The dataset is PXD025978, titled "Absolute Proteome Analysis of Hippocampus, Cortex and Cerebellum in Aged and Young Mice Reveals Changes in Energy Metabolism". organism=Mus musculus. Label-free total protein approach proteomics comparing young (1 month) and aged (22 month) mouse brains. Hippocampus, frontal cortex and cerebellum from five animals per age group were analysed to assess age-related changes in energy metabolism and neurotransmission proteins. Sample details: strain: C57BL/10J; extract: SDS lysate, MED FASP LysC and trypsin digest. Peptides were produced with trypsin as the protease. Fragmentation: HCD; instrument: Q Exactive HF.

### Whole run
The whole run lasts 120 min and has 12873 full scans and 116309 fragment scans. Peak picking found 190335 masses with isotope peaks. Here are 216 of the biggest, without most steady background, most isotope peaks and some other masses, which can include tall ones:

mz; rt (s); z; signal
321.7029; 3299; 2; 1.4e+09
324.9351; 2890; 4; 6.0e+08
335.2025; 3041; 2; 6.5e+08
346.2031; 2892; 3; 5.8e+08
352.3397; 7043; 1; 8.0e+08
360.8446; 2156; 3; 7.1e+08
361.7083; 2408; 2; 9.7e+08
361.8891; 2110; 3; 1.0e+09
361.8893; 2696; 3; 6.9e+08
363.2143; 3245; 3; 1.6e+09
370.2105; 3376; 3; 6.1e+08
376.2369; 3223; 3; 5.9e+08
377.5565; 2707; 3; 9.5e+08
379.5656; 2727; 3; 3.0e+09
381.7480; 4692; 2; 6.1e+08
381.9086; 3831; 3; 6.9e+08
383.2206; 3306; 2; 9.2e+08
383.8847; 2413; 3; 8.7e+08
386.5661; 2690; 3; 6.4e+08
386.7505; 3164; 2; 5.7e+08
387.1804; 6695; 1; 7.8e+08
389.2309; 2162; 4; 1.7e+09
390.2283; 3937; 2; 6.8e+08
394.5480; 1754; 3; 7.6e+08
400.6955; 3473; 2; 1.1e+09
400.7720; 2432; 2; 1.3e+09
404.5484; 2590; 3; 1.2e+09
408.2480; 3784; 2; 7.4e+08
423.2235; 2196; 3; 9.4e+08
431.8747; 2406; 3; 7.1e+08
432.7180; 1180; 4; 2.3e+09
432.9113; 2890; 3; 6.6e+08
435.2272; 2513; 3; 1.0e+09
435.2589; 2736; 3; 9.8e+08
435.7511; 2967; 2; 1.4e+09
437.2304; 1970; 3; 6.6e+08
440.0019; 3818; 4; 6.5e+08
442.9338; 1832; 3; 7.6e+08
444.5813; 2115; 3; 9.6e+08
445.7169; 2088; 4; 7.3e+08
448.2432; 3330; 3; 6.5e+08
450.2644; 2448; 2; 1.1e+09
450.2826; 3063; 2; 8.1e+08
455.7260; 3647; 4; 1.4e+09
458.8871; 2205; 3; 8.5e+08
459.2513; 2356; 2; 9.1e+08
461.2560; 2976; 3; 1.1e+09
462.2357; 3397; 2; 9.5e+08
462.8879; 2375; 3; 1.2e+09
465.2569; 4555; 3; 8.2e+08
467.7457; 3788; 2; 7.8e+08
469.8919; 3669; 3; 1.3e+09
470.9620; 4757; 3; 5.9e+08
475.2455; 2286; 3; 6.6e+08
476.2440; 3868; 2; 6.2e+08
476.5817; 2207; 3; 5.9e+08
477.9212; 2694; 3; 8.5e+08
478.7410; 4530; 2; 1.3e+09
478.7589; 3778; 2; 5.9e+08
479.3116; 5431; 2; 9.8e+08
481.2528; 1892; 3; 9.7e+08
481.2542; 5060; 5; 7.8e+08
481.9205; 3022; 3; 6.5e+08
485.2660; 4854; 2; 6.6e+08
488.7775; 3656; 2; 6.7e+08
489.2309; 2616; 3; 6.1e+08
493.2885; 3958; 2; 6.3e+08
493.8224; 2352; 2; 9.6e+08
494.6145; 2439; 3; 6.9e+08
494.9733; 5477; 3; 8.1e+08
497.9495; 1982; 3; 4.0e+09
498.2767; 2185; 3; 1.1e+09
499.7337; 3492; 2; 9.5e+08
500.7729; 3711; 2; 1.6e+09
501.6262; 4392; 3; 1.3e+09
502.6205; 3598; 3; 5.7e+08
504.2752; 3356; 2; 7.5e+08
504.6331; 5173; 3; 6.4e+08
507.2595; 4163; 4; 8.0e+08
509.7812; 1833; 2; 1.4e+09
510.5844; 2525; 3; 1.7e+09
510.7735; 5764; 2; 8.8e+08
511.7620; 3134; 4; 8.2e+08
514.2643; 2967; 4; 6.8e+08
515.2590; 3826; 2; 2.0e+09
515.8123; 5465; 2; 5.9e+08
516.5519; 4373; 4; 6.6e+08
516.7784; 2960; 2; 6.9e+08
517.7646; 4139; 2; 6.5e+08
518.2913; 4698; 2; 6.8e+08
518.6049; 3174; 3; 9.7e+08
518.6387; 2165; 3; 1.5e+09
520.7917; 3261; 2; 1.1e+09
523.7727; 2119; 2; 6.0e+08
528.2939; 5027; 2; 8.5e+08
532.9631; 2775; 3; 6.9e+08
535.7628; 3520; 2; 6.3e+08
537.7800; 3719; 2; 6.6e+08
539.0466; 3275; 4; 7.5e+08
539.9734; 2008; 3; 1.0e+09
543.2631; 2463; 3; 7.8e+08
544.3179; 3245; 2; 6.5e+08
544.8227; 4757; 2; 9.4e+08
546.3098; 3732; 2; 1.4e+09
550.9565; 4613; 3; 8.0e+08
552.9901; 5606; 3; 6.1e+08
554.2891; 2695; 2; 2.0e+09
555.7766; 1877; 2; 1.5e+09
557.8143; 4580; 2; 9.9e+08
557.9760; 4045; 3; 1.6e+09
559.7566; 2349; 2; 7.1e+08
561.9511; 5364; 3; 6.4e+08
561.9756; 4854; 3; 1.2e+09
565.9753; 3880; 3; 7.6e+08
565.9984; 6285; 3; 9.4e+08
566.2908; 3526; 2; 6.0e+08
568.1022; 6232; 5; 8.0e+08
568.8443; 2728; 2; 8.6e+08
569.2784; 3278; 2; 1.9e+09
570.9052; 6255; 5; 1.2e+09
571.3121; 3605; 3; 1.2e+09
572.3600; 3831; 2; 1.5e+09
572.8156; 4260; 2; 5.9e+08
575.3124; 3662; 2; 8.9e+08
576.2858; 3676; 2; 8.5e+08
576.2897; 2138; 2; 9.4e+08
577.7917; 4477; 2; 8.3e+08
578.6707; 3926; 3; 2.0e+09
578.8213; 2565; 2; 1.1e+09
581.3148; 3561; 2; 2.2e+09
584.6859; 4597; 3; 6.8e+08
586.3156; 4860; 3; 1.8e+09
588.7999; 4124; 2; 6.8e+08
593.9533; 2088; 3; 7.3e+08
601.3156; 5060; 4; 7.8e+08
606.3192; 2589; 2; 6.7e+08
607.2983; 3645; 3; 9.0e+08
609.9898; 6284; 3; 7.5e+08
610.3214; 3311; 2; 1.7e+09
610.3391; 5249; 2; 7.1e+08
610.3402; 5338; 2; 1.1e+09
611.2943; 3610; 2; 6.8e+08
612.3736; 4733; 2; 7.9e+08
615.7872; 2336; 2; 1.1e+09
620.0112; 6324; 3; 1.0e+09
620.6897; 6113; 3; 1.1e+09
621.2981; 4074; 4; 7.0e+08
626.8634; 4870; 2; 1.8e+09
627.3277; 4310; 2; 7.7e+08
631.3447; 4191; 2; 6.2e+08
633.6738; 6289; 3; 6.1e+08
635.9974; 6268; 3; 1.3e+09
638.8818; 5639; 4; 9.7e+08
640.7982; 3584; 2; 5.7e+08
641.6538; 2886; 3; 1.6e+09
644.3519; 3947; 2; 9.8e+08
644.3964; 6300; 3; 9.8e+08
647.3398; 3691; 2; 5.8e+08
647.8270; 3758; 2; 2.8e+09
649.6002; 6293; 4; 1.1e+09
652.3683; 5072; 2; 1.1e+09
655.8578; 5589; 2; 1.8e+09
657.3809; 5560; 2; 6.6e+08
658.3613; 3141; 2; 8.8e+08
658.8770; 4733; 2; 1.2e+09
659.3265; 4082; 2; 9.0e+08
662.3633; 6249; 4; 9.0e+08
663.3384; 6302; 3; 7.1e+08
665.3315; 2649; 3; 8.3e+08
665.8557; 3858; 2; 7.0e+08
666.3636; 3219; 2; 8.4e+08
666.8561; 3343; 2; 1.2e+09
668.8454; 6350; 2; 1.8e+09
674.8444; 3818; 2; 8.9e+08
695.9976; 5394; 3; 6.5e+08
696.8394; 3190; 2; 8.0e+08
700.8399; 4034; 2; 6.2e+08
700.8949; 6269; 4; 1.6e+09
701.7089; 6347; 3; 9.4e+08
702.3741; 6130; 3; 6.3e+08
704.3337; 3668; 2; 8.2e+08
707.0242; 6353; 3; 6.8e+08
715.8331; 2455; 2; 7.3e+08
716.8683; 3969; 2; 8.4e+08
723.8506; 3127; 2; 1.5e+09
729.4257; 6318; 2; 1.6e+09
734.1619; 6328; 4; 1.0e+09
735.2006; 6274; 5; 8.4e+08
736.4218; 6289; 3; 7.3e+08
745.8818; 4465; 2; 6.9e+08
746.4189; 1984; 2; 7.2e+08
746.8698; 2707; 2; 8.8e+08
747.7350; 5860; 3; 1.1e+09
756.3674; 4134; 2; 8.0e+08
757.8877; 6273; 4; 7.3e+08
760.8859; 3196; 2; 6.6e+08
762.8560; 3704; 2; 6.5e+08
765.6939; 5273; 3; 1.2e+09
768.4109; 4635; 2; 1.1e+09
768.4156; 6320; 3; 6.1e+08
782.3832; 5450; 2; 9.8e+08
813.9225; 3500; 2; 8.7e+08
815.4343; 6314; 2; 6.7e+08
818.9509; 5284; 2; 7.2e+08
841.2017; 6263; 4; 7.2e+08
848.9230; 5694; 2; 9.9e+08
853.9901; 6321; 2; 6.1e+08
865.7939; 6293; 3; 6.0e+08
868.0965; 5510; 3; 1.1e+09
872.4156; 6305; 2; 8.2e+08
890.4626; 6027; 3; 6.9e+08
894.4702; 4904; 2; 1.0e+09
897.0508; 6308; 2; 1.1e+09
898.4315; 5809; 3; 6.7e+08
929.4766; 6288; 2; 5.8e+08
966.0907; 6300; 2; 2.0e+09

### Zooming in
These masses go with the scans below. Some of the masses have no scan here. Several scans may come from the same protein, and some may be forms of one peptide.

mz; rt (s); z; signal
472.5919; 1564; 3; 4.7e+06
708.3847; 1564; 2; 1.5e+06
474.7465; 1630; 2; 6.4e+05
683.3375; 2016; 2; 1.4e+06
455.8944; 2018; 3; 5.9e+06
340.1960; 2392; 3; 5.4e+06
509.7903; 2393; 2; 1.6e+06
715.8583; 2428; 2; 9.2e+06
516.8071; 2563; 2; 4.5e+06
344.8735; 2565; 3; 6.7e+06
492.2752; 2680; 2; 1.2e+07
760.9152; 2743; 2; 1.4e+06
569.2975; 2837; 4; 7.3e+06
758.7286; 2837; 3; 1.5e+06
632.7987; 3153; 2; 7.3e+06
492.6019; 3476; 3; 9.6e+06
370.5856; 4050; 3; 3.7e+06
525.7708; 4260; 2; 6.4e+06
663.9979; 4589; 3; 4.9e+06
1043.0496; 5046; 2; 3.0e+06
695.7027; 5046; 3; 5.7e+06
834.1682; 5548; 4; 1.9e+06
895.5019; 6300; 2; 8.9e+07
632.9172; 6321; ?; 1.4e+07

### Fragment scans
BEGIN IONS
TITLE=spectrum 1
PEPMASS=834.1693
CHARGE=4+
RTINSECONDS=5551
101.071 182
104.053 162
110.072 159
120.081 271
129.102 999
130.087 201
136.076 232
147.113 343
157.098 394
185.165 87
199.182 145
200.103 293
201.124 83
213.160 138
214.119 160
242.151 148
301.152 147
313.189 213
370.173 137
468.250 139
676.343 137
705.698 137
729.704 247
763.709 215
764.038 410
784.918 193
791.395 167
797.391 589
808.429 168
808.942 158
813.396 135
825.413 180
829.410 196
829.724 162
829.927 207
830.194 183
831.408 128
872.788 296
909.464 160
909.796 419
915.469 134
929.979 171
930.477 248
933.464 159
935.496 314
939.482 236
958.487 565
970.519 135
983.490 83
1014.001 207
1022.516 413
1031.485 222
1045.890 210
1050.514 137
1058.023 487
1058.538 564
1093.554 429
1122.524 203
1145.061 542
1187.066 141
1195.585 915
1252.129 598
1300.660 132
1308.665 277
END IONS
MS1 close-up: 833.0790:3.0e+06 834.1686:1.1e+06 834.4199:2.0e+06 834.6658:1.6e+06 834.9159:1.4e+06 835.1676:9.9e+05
Interpretation: GVGSSMAQLLTCAAQGNEHYTGVAARETAQALK (90%)
Fragment ions:
101.071	imm Q
104.053	imm M
110.072	imm H
129.102	a2
130.087	y1-17
136.076	imm Y
147.113	y1
157.098	b2
200.103	int AQ
214.119	b3
242.151	int QL
301.152	b4
313.189	int AQL
370.173	b5-18
705.698	y20(3+)
763.709	y22(3+)
764.038	y22(3+) iso1
797.391	y23(3+)
808.429	y15(2+)
813.396	b9-18
831.408	b9
872.788	y25(3+)
915.469	y26(3+)
929.979	y17(2+)
930.477	y17(2+) iso1
958.487	y18(2+)
1014.001	y19-17(2+)
1022.516	y19(2+)
1093.554	y21(2+)
1145.061	y22(2+)
1187.066	y23-17(2+)
1195.585	y23(2+)
1252.129	y24(2+)
1308.665	y25(2+)

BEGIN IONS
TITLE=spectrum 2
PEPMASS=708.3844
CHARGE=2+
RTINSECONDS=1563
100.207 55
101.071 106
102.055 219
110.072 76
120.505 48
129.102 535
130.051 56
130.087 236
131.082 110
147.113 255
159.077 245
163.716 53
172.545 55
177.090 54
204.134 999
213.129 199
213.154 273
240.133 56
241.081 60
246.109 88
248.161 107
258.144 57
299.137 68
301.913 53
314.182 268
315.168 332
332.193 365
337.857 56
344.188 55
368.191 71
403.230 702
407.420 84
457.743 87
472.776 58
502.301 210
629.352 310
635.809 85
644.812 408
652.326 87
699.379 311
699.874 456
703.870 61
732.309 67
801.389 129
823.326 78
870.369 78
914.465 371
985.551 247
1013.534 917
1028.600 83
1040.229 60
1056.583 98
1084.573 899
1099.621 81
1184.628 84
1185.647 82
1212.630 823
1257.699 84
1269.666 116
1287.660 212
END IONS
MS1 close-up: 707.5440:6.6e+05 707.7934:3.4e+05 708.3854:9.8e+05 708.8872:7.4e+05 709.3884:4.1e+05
Interpretation: SASAAQRELVAQGK (99%)
Fragment ions:
101.071	imm Q
102.055	imm E
129.102	y1-18
130.087	y1-17
131.082	a2
147.113	y1
159.077	b2
204.134	y2
246.109	b3
299.137	b4-18
314.182	y3-18
315.168	y3-17
332.193	y3
403.230	y4
457.743	b9(2+)
502.301	y5
629.352	y12(2+)
699.379	parent-18(2+)
699.874	parent-17(2+)
801.389	b8
914.465	b9
1013.534	b10
1028.600	y9
1056.583	a11
1084.573	b11
1099.621	y10
1212.630	b12
1257.699	y12
1269.666	b13

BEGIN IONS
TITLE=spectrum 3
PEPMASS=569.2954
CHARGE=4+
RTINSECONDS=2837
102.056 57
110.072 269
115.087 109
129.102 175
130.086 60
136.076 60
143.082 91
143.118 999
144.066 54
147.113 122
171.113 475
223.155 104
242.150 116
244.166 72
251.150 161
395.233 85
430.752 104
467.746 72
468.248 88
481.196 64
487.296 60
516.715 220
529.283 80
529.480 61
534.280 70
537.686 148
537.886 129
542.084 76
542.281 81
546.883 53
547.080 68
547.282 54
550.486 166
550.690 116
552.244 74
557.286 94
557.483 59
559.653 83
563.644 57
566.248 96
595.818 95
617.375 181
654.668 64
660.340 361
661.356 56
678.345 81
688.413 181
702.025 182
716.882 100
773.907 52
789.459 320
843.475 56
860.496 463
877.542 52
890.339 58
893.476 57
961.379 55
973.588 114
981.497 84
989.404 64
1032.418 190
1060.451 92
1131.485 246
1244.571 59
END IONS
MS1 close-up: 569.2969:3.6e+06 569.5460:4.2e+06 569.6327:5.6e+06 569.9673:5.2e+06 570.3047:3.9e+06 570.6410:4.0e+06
Interpretation: AVAAGNSCRQEDVIATANLSRK (90%)
Fragment ions:
102.056	imm E
115.087	int AA-28
129.102	y1-18
130.086	y1-17
143.082	int AA
143.118	a2
147.113	y1
171.113	b2
242.150	b3
395.233	y7(2+)
430.752	y8(2+)
487.296	y9(2+)
617.375	y5
654.668	y18(3+)
678.345	y19(3+)
688.413	y6
702.025	y20(3+)
789.459	y7
843.475	y8-17
860.496	y8
973.588	y9
981.497	y18(2+)

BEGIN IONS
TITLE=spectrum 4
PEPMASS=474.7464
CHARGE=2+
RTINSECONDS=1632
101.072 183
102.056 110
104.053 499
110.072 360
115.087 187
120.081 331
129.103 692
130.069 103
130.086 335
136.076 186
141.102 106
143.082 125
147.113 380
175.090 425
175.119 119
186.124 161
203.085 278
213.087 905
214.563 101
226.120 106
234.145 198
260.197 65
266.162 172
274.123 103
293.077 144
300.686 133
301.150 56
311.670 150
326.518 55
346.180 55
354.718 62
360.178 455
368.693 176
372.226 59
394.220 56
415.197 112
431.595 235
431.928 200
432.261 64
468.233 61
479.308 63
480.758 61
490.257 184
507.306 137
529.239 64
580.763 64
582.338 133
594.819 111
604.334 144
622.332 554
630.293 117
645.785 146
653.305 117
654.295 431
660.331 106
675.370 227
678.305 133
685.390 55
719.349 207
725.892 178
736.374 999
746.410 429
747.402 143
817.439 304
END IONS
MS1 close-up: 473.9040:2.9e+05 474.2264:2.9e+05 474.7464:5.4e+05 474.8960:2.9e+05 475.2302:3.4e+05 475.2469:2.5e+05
Interpretation: MAAAESQLK (99%)
Fragment ions:
101.072	imm Q
102.056	imm E
104.053	imm M
129.103	y1-18
130.086	y1-17
147.113	y1
175.090	a2
203.085	b2
260.197	y2
274.123	b3
604.334	y5
675.370	y6
746.410	y7
817.439	y8

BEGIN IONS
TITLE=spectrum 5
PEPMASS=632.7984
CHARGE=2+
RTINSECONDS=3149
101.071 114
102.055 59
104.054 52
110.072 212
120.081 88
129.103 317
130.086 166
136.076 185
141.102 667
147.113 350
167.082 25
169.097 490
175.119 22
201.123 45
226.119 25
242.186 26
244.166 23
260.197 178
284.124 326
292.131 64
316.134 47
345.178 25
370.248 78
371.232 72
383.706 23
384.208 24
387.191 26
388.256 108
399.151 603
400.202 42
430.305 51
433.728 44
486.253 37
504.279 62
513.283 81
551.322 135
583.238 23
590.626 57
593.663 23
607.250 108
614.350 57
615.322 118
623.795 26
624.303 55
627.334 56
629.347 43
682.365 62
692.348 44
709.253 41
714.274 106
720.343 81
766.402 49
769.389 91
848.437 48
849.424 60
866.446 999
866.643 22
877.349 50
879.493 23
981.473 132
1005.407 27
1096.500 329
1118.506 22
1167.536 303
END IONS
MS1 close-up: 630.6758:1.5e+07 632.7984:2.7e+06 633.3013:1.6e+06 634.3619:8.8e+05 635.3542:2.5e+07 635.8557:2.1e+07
Interpretation: PADDPSMYQLK (99%)
Fragment ions:
101.071	imm Q
104.054	imm M
129.103	y1-18
130.086	y1-17
136.076	imm Y
141.102	a2
147.113	y1
169.097	b2
242.186	y2-18
260.197	y2
284.124	b3
292.131	int YQ
316.134	int PSM
370.248	y3-18
371.232	y3-17
388.256	y3
399.151	b4
433.728	y7(2+)
551.322	y4
583.238	b6
623.795	parent-18(2+)
682.365	y5
714.274	b7
720.343	int PSMYQL
769.389	y6
848.437	y7-18
849.424	y7-17
866.446	y7
877.349	b8
981.473	y8
1005.407	b9
1096.500	y9
1167.536	y10

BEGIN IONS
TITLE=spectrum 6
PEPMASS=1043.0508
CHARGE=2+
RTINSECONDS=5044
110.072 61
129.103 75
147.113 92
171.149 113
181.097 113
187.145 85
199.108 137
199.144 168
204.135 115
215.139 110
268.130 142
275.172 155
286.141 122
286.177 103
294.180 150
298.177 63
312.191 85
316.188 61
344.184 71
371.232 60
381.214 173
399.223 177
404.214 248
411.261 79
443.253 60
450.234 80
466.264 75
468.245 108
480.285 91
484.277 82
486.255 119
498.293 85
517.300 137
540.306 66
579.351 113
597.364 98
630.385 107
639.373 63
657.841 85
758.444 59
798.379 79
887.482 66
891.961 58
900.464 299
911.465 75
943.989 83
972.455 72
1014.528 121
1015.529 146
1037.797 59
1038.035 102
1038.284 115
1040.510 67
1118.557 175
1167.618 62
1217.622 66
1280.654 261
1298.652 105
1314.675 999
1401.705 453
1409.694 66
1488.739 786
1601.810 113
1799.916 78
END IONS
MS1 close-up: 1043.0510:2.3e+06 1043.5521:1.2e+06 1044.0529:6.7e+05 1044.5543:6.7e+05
Interpretation: VVSPTISSPVCQEQLIEAGK (99%)
Fragment ions:
129.103	y1-18
147.113	y1
171.149	a2
181.097	int PT-18
187.145	int TI-28
199.108	int PT
199.144	b2
204.135	y2
215.139	int TI
268.130	int SPT-18
275.172	y3
286.141	int SPT
286.177	b3
294.180	int PTI-18
312.191	int PTI
399.223	int SPTI
404.214	y4
466.264	b5-18
484.277	b5
486.255	int PTISS
517.300	y5
579.351	b6-18
597.364	b6
630.385	y6
657.841	y12(2+)
758.444	y7
887.482	y8
891.961	y17-17(2+)
900.464	y17(2+)
943.989	y18(2+)
1118.557	y10
1217.622	y11
1314.675	y12
1401.705	y13
1488.739	y14
1601.810	y15
1799.916	y17

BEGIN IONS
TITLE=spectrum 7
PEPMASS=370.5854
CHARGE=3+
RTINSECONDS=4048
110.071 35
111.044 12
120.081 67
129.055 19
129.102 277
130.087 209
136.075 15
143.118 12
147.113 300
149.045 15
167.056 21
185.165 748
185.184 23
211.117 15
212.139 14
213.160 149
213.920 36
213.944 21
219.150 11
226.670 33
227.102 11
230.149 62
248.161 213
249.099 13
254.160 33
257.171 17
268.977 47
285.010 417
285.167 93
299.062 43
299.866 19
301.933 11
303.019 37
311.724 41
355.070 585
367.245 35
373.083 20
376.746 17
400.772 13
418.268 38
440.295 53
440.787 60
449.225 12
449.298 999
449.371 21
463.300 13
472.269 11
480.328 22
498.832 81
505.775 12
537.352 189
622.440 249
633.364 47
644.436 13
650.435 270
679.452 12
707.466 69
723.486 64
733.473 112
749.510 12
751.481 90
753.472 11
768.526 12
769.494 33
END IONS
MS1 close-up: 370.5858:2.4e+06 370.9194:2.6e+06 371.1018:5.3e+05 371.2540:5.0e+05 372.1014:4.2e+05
Interpretation: LVPRLLGITK (99%)
Fragment ions:
129.102	y1-18
130.087	y1-17
147.113	y1
185.165	a2
213.160	b2
230.149	y2-18
248.161	y2
254.160	int PR
257.171	y5-18(2+)
299.866	y8(3+)
367.245	int PRL
400.772	y7(2+)
418.268	y4
440.295	y8-18(2+)
440.787	y8-17(2+)
449.298	y8(2+)
480.328	int PRLL
498.832	y9(2+)
537.352	int PRLLG
644.436	y6
650.435	int PRLLGI
749.510	b7

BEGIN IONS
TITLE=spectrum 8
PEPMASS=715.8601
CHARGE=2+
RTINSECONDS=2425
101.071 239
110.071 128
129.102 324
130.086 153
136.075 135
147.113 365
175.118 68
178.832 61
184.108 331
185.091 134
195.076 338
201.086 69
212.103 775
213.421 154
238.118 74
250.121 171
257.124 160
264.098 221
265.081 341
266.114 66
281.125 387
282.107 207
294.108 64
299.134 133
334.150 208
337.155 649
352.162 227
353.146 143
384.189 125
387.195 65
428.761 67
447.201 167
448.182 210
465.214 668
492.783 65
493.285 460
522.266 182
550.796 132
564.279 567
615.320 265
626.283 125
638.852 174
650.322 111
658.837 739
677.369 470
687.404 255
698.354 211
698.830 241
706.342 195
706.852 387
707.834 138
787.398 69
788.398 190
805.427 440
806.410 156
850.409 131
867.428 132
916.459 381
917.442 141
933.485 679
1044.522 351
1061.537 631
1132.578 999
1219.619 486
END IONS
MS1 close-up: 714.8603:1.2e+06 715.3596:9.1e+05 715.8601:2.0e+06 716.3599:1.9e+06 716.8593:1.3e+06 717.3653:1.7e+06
Interpretation: NPSAQQQLVQSCK (99%)
Fragment ions:
101.071	imm Q
129.102	y1-18
130.086	y1-17
147.113	y1
184.108	a2
185.091	int PS
195.076	b2-17
212.103	b2
250.121	y2
257.124	int QQ
281.125	b3-18
282.107	b3-17
299.134	b3
337.155	y3
352.162	b4-18
353.146	b4-17
384.189	int PSAQ
447.201	y4-18
448.182	y4-17
465.214	y4
522.266	y9-18(2+)
564.279	y5
626.283	b6
650.322	y12-17(2+)
658.837	y12(2+)
677.369	y6
706.852	parent-18(2+)
787.398	y7-18
788.398	y7-17
805.427	y7
850.409	b8-17
867.428	b8
916.459	y8-17
933.485	y8
1044.522	y9-17
1061.537	y9
1132.578	y10
1219.619	y11

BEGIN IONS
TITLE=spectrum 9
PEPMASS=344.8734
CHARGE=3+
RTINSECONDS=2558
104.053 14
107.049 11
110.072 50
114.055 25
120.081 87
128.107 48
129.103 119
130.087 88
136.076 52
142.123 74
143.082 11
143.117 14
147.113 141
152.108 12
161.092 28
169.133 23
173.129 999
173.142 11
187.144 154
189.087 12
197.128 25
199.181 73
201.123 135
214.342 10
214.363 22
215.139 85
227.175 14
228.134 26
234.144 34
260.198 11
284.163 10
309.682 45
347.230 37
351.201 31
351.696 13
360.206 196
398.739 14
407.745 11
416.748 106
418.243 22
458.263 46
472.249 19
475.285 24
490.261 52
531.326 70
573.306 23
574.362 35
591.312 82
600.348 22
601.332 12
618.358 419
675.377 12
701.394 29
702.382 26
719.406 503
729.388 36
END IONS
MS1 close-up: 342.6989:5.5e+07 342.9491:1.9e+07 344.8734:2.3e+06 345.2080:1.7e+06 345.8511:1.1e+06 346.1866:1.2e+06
Interpretation: SLITSIRDK (99%)
Fragment ions:
129.103	y1-18
130.087	y1-17
147.113	y1
161.092	int TS-28
173.129	a2
187.144	int IT-28
189.087	int TS
197.128	int IT-18
199.181	int LI-28
201.123	b2
215.139	int IT
227.175	int LI
309.682	y5(2+)
351.201	y6-18(2+)
351.696	y6-17(2+)
360.206	y6(2+)
407.745	y7-18(2+)
416.748	y7(2+)
418.243	y3
472.249	int SIRD
531.326	y4
600.348	y5-18
601.332	y5-17
618.358	y5
701.394	y6-18
702.382	y6-17
719.406	y6

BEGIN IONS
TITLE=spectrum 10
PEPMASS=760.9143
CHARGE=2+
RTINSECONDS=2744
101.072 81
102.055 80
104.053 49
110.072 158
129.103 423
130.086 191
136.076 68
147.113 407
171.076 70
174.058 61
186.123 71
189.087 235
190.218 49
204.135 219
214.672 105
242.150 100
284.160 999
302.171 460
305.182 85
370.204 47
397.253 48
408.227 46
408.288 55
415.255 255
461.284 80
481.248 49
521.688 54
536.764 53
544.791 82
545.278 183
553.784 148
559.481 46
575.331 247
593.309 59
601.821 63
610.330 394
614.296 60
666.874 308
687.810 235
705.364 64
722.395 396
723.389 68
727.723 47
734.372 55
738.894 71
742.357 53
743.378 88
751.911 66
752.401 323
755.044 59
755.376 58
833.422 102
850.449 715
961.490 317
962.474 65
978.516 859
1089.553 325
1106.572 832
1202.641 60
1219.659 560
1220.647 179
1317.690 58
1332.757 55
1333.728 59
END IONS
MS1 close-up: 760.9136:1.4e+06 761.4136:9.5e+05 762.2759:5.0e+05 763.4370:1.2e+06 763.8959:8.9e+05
Interpretation: STILQQQFNRTGK (99%)
Fragment ions:
101.072	imm Q
129.103	y1-18
130.086	y1-17
147.113	y1
171.076	b2-18
186.123	y2-18
189.087	b2
204.135	y2
242.150	int LQ
284.160	b3-18
302.171	b3
305.182	y3
415.255	b4
461.284	y4
481.248	y8-17(2+)
545.278	y9-17(2+)
553.784	y9(2+)
575.331	y5
601.821	y10-17(2+)
610.330	y10(2+)
666.874	y11(2+)
705.364	y6-17
722.395	y6
751.911	parent-18(2+)
752.401	parent-17(2+)
833.422	y7-17
850.449	y7
961.490	y8-17
978.516	y8
1089.553	y9-17
1106.572	y9
1202.641	y10-17
1219.659	y10
1317.690	b11

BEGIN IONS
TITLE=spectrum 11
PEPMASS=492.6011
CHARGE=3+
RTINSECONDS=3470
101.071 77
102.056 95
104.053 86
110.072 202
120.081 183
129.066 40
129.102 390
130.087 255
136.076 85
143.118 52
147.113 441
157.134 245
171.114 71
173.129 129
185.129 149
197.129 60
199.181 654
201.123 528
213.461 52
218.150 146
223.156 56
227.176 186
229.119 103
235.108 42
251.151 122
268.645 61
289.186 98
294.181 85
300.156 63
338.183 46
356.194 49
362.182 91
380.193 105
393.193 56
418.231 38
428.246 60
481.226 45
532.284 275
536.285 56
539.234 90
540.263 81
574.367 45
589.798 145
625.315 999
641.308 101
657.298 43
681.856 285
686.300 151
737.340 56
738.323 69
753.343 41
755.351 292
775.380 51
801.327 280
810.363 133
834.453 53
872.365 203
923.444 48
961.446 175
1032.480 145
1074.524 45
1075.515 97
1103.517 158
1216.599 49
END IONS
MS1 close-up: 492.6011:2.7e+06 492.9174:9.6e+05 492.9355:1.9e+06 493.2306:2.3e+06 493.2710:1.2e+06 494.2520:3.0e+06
Interpretation: LLADSTARMVEAAK (99%)
Fragment ions:
102.056	imm E
104.053	imm M
129.102	y1-18
130.087	y1-17
147.113	y1
157.134	int LA-28
185.129	int LA
199.181	a2
201.123	y2-17
218.150	y2
227.176	b2
229.119	int VE
289.186	y3
300.156	int LAD
418.231	y4
532.284	y10(2+)
589.798	y11(2+)
625.315	y12(2+)
681.856	y13(2+)
Probable second peptide in the scan: QINPTLGSQEDFK [z=3] - y2 294.181, b3 356.194, y6 753.343, y7 810.363, y8 923.444

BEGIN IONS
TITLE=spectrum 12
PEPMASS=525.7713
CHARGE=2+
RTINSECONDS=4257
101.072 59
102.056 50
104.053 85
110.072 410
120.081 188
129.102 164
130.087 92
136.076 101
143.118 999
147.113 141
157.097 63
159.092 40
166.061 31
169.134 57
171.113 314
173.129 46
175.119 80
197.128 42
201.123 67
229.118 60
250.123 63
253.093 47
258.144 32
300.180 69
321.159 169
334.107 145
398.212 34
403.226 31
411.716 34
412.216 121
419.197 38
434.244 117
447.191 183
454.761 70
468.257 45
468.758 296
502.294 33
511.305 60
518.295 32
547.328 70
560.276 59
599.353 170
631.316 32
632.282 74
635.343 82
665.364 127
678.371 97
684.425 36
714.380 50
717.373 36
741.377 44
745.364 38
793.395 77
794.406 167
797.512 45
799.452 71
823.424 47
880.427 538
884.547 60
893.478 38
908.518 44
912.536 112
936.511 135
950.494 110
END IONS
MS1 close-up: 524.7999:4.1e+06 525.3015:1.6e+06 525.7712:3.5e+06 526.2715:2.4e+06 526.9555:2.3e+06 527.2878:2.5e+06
Interpretation: AVSDMLIACK (99%)
Fragment ions:
104.053	imm M
129.102	y1-18
130.087	y1-17
143.118	a2
147.113	y1
171.113	b2
250.123	y2
258.144	b3
321.159	y3
334.107	int SDM
434.244	y4
447.191	int SDML
547.328	y5
678.371	y6
793.395	y7
880.427	y8

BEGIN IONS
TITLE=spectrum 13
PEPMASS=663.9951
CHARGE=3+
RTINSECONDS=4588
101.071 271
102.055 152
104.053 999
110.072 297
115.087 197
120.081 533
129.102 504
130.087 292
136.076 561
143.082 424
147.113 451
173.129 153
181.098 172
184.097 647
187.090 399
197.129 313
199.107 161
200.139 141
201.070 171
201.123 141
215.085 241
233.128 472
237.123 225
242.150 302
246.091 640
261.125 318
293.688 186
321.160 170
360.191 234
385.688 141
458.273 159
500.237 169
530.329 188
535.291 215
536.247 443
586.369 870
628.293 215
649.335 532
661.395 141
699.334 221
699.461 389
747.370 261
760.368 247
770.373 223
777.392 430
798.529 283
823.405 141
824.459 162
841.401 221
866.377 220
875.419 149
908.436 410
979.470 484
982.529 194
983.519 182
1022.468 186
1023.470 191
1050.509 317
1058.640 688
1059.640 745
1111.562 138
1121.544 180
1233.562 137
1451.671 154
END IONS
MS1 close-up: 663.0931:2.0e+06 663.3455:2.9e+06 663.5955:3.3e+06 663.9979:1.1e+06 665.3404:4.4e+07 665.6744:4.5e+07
Interpretation: AAVPTVSDQAAAMQLSQCAK (99%)
Fragment ions:
101.071	imm Q
104.053	imm M
115.087	a2
129.102	y1-18
130.087	y1-17
143.082	b2
147.113	y1
200.139	y2-18
201.123	y2-17
242.150	b3
321.160	y3
500.237	int PTVSD
536.247	y5
628.293	int PTVSDQ
649.335	y6
760.368	y7-17
777.392	y7
908.436	y8
979.470	y9
1050.509	y10
1121.544	y11
1451.671	y14

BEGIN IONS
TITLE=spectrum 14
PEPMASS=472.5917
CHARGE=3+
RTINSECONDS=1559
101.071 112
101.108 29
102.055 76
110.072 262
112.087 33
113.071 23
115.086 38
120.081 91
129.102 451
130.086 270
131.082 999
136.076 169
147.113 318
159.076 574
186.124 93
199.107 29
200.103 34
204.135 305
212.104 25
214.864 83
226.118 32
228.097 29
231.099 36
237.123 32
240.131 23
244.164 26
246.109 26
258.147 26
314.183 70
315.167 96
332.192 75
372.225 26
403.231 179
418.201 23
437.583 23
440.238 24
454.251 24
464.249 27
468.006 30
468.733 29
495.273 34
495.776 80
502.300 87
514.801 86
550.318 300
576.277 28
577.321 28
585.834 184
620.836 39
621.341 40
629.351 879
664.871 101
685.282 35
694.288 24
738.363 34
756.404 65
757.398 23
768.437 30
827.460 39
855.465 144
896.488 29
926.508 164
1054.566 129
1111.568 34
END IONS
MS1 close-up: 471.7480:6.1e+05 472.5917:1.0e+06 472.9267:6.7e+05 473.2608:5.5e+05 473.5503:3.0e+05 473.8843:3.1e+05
The same neutral mass as scan 2, at another charge and at about the same time. Recurring here: that scan's b2, b3, y1, y2, y3, y4, y5 and y12(2+).
Interpretation: SASAAQRELVAQGK (99%)
Fragment ions:
101.071	imm Q
101.108	imm K
102.055	imm E
112.087	imm R-17
129.102	y1-18
130.086	y1-17
131.082	a2
147.113	y1
159.076	b2
186.124	y2-18
200.103	int AQ
204.135	y2
228.097	b3-18
246.109	b3
314.183	y3-18
315.167	y3-17
332.192	y3
403.231	y4
502.300	y5
514.801	y9(2+)
550.318	y10(2+)
577.321	y11-17(2+)
585.834	y11(2+)
620.836	y12-17(2+)
621.341	y12-17(2+) iso1
629.351	y12(2+)
664.871	y13(2+)

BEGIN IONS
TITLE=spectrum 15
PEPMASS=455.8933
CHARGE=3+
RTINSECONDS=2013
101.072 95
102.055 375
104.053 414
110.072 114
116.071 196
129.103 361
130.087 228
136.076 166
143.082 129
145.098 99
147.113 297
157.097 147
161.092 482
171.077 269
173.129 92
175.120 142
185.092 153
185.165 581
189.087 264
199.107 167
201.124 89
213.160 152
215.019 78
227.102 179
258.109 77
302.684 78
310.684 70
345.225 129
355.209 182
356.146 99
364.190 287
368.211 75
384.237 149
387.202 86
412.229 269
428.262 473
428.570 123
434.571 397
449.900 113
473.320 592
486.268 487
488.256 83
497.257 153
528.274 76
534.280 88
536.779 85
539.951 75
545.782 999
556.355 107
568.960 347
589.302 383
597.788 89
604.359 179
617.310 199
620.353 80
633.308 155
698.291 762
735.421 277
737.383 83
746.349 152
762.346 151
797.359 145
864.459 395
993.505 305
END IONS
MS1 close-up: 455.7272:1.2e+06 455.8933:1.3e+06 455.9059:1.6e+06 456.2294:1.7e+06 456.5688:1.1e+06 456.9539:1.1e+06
Interpretation: TSSPEESIRMTK (99%)
Fragment ions:
102.055	imm E
104.053	imm M
116.071	y2-17(2+)
129.103	y1-18
130.087	y1-17
147.113	y1
161.092	a2
171.077	b2-18
189.087	b2
258.109	b3-18
356.146	int PEE
364.190	y9(3+)
368.211	y6(2+)
486.268	int ESIR
488.256	y8-18(2+)
497.257	y8(2+)
536.779	y9-18(2+)
545.782	y9(2+)
589.302	y10(2+)
735.421	y6
864.459	y7
993.505	y8

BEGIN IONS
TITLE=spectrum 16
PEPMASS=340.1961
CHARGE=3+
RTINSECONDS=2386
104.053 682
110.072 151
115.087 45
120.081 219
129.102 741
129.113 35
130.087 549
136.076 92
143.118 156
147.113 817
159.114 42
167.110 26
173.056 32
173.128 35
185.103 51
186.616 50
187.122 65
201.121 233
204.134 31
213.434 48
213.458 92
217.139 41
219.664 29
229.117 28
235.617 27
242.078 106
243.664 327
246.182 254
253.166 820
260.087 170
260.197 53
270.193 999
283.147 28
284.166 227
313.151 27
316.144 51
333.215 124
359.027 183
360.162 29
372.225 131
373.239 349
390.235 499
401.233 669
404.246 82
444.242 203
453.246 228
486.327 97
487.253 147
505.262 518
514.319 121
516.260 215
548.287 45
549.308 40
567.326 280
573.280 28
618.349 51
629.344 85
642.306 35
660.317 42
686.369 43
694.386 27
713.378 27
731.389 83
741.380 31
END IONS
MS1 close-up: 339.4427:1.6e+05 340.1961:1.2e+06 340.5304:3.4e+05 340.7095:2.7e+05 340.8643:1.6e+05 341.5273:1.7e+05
Interpretation: IRMLDGSVK (99%)
Fragment ions:
104.053	imm M
129.102	y1-18
129.113	imm R
130.087	y1-17
147.113	y1
167.110	y3(2+)
173.056	int DG
186.616	y4-18(2+)
201.121	b3(2+)
229.117	int LD
242.078	int DGS-18
246.182	y2
253.166	b2-17
260.087	int DGS
270.193	b2
333.215	y3
360.162	int MLD
372.225	y4-18
373.239	a3
390.235	y4
401.233	b3
444.242	y8-18(2+)
453.246	y8(2+)
487.253	y5-18
505.262	y5
514.319	b4
516.260	int RMLD
618.349	y6
629.344	b5
686.369	b6

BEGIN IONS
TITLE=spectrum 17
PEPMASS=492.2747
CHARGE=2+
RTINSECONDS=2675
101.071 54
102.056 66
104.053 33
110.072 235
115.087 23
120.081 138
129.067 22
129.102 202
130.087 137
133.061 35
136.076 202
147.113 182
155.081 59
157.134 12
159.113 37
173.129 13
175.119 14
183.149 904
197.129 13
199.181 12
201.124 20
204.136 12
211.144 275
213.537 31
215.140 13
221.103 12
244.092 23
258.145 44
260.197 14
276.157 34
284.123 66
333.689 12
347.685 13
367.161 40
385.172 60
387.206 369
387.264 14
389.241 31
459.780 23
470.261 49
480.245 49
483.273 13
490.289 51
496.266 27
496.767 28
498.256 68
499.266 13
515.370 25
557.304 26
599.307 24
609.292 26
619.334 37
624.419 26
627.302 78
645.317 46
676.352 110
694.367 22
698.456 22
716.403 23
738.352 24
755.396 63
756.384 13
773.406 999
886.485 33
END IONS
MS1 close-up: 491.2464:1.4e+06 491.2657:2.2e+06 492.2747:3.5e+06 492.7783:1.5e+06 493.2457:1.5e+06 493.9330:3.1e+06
Interpretation: PLPGETLEK (99%)
Fragment ions:
102.056	imm E
129.102	y1-18
130.087	y1-17
147.113	y1
155.081	int PG
183.149	a2
197.129	int TL-18
211.144	b2
215.140	int TL
258.145	y2-18
276.157	y2
284.123	int PGE
385.172	int PGET
387.206	y7(2+)
389.241	y3
483.273	parent-18(2+)
490.289	y4
498.256	int PGETL
619.334	y5
627.302	int PGETLE
676.352	y6
755.396	y7-18
756.384	y7-17
773.406	y7
886.485	y8

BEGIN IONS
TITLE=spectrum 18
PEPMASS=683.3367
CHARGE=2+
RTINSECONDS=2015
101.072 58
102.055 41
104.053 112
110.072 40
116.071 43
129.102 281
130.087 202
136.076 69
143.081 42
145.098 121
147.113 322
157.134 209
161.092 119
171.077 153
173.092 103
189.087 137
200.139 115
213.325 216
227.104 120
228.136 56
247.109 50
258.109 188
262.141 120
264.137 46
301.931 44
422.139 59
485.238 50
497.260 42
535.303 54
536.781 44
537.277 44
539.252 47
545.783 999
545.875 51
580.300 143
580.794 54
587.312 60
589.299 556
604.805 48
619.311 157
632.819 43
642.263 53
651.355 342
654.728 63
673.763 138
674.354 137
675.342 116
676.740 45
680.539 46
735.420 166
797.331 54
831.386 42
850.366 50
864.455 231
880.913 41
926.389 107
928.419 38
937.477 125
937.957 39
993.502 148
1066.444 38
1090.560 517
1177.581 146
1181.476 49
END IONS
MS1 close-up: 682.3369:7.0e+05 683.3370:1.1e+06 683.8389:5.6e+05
Same neutral mass as scan 15, at another charge and at about the same time. The peaks in common include that scan's b2, y1, y6, y7, y8, y8(2+), y9(2+) and y10(2+).
Interpretation: TSSPEESIRMTK (99%)
Fragment ions:
102.055	imm E
104.053	imm M
129.102	y1-18
130.087	y1-17
147.113	y1
161.092	a2
171.077	b2-18
189.087	b2
227.104	int PE
258.109	b3-18
485.238	b9-18(2+)
497.260	y8(2+)
535.303	y4
536.781	y9-18(2+)
545.783	y9(2+)
580.300	y10-18(2+)
589.299	y10(2+)
632.819	y11(2+)
735.420	y6
864.455	y7
993.502	y8
1090.560	y9
1177.581	y10

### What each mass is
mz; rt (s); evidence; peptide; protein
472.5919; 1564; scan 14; SASAAQRELVAQGK; Tln2
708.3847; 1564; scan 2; SASAAQRELVAQGK; Tln2
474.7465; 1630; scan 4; MAAAESQLK; Tln2
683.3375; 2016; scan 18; TSSPEESIRMTK; Tln2
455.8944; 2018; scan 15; TSSPEESIRMTK; Tln2
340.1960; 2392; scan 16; IRMLDGSVK; Tln2
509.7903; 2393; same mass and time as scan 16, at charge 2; IRMLDGSVK; Tln2
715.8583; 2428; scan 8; NPSAQQQLVQSCK; Tln2
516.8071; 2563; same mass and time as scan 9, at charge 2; SLITSIRDK; Tln2
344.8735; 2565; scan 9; SLITSIRDK; Tln2
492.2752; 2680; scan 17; PLPGETLEK; Tln2
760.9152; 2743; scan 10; STILQQQFNRTGK; Tln2
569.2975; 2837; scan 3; AVAAGNSCRQEDVIATANLSRK; Tln2
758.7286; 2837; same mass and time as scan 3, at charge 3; AVAAGNSCRQEDVIATANLSRK; Tln2
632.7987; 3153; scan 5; PADDPSMYQLK; Tln2
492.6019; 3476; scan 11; LLADSTARMVEAAK; Tln2
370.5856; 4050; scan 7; LVPRLLGITK; Tln2 (or a close relative)
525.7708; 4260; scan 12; AVSDMLIACK; Tln2
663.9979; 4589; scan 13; AAVPTVSDQAAAMQLSQCAK; Tln2
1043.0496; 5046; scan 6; VVSPTISSPVCQEQLIEAGK; Tln2
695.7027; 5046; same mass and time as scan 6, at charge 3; VVSPTISSPVCQEQLIEAGK; Tln2
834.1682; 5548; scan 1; GVGSSMAQLLTCAAQGNEHYTGVAARETAQALK; Tln2
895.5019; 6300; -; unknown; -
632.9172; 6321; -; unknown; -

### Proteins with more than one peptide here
- Scans 1, 2, 3, 4, 5, 6, 7, 8, 9, 10, 11, 12, 13, 14, 15, 16, 17 and 18: 16 peptides of Talin-2 (Tln2, Q71LX4). These scans cover residues 92-100, 328-337, 433-445, 726-745, 866-879, 948-960, 1009-1028, 1072-1089, 1100-1132, 1649-1657, 2017-2027, 2081-2092, 2101-2132 and 2274-2287 of its 2375 residues. 1 of the peptides could also come from a close relative.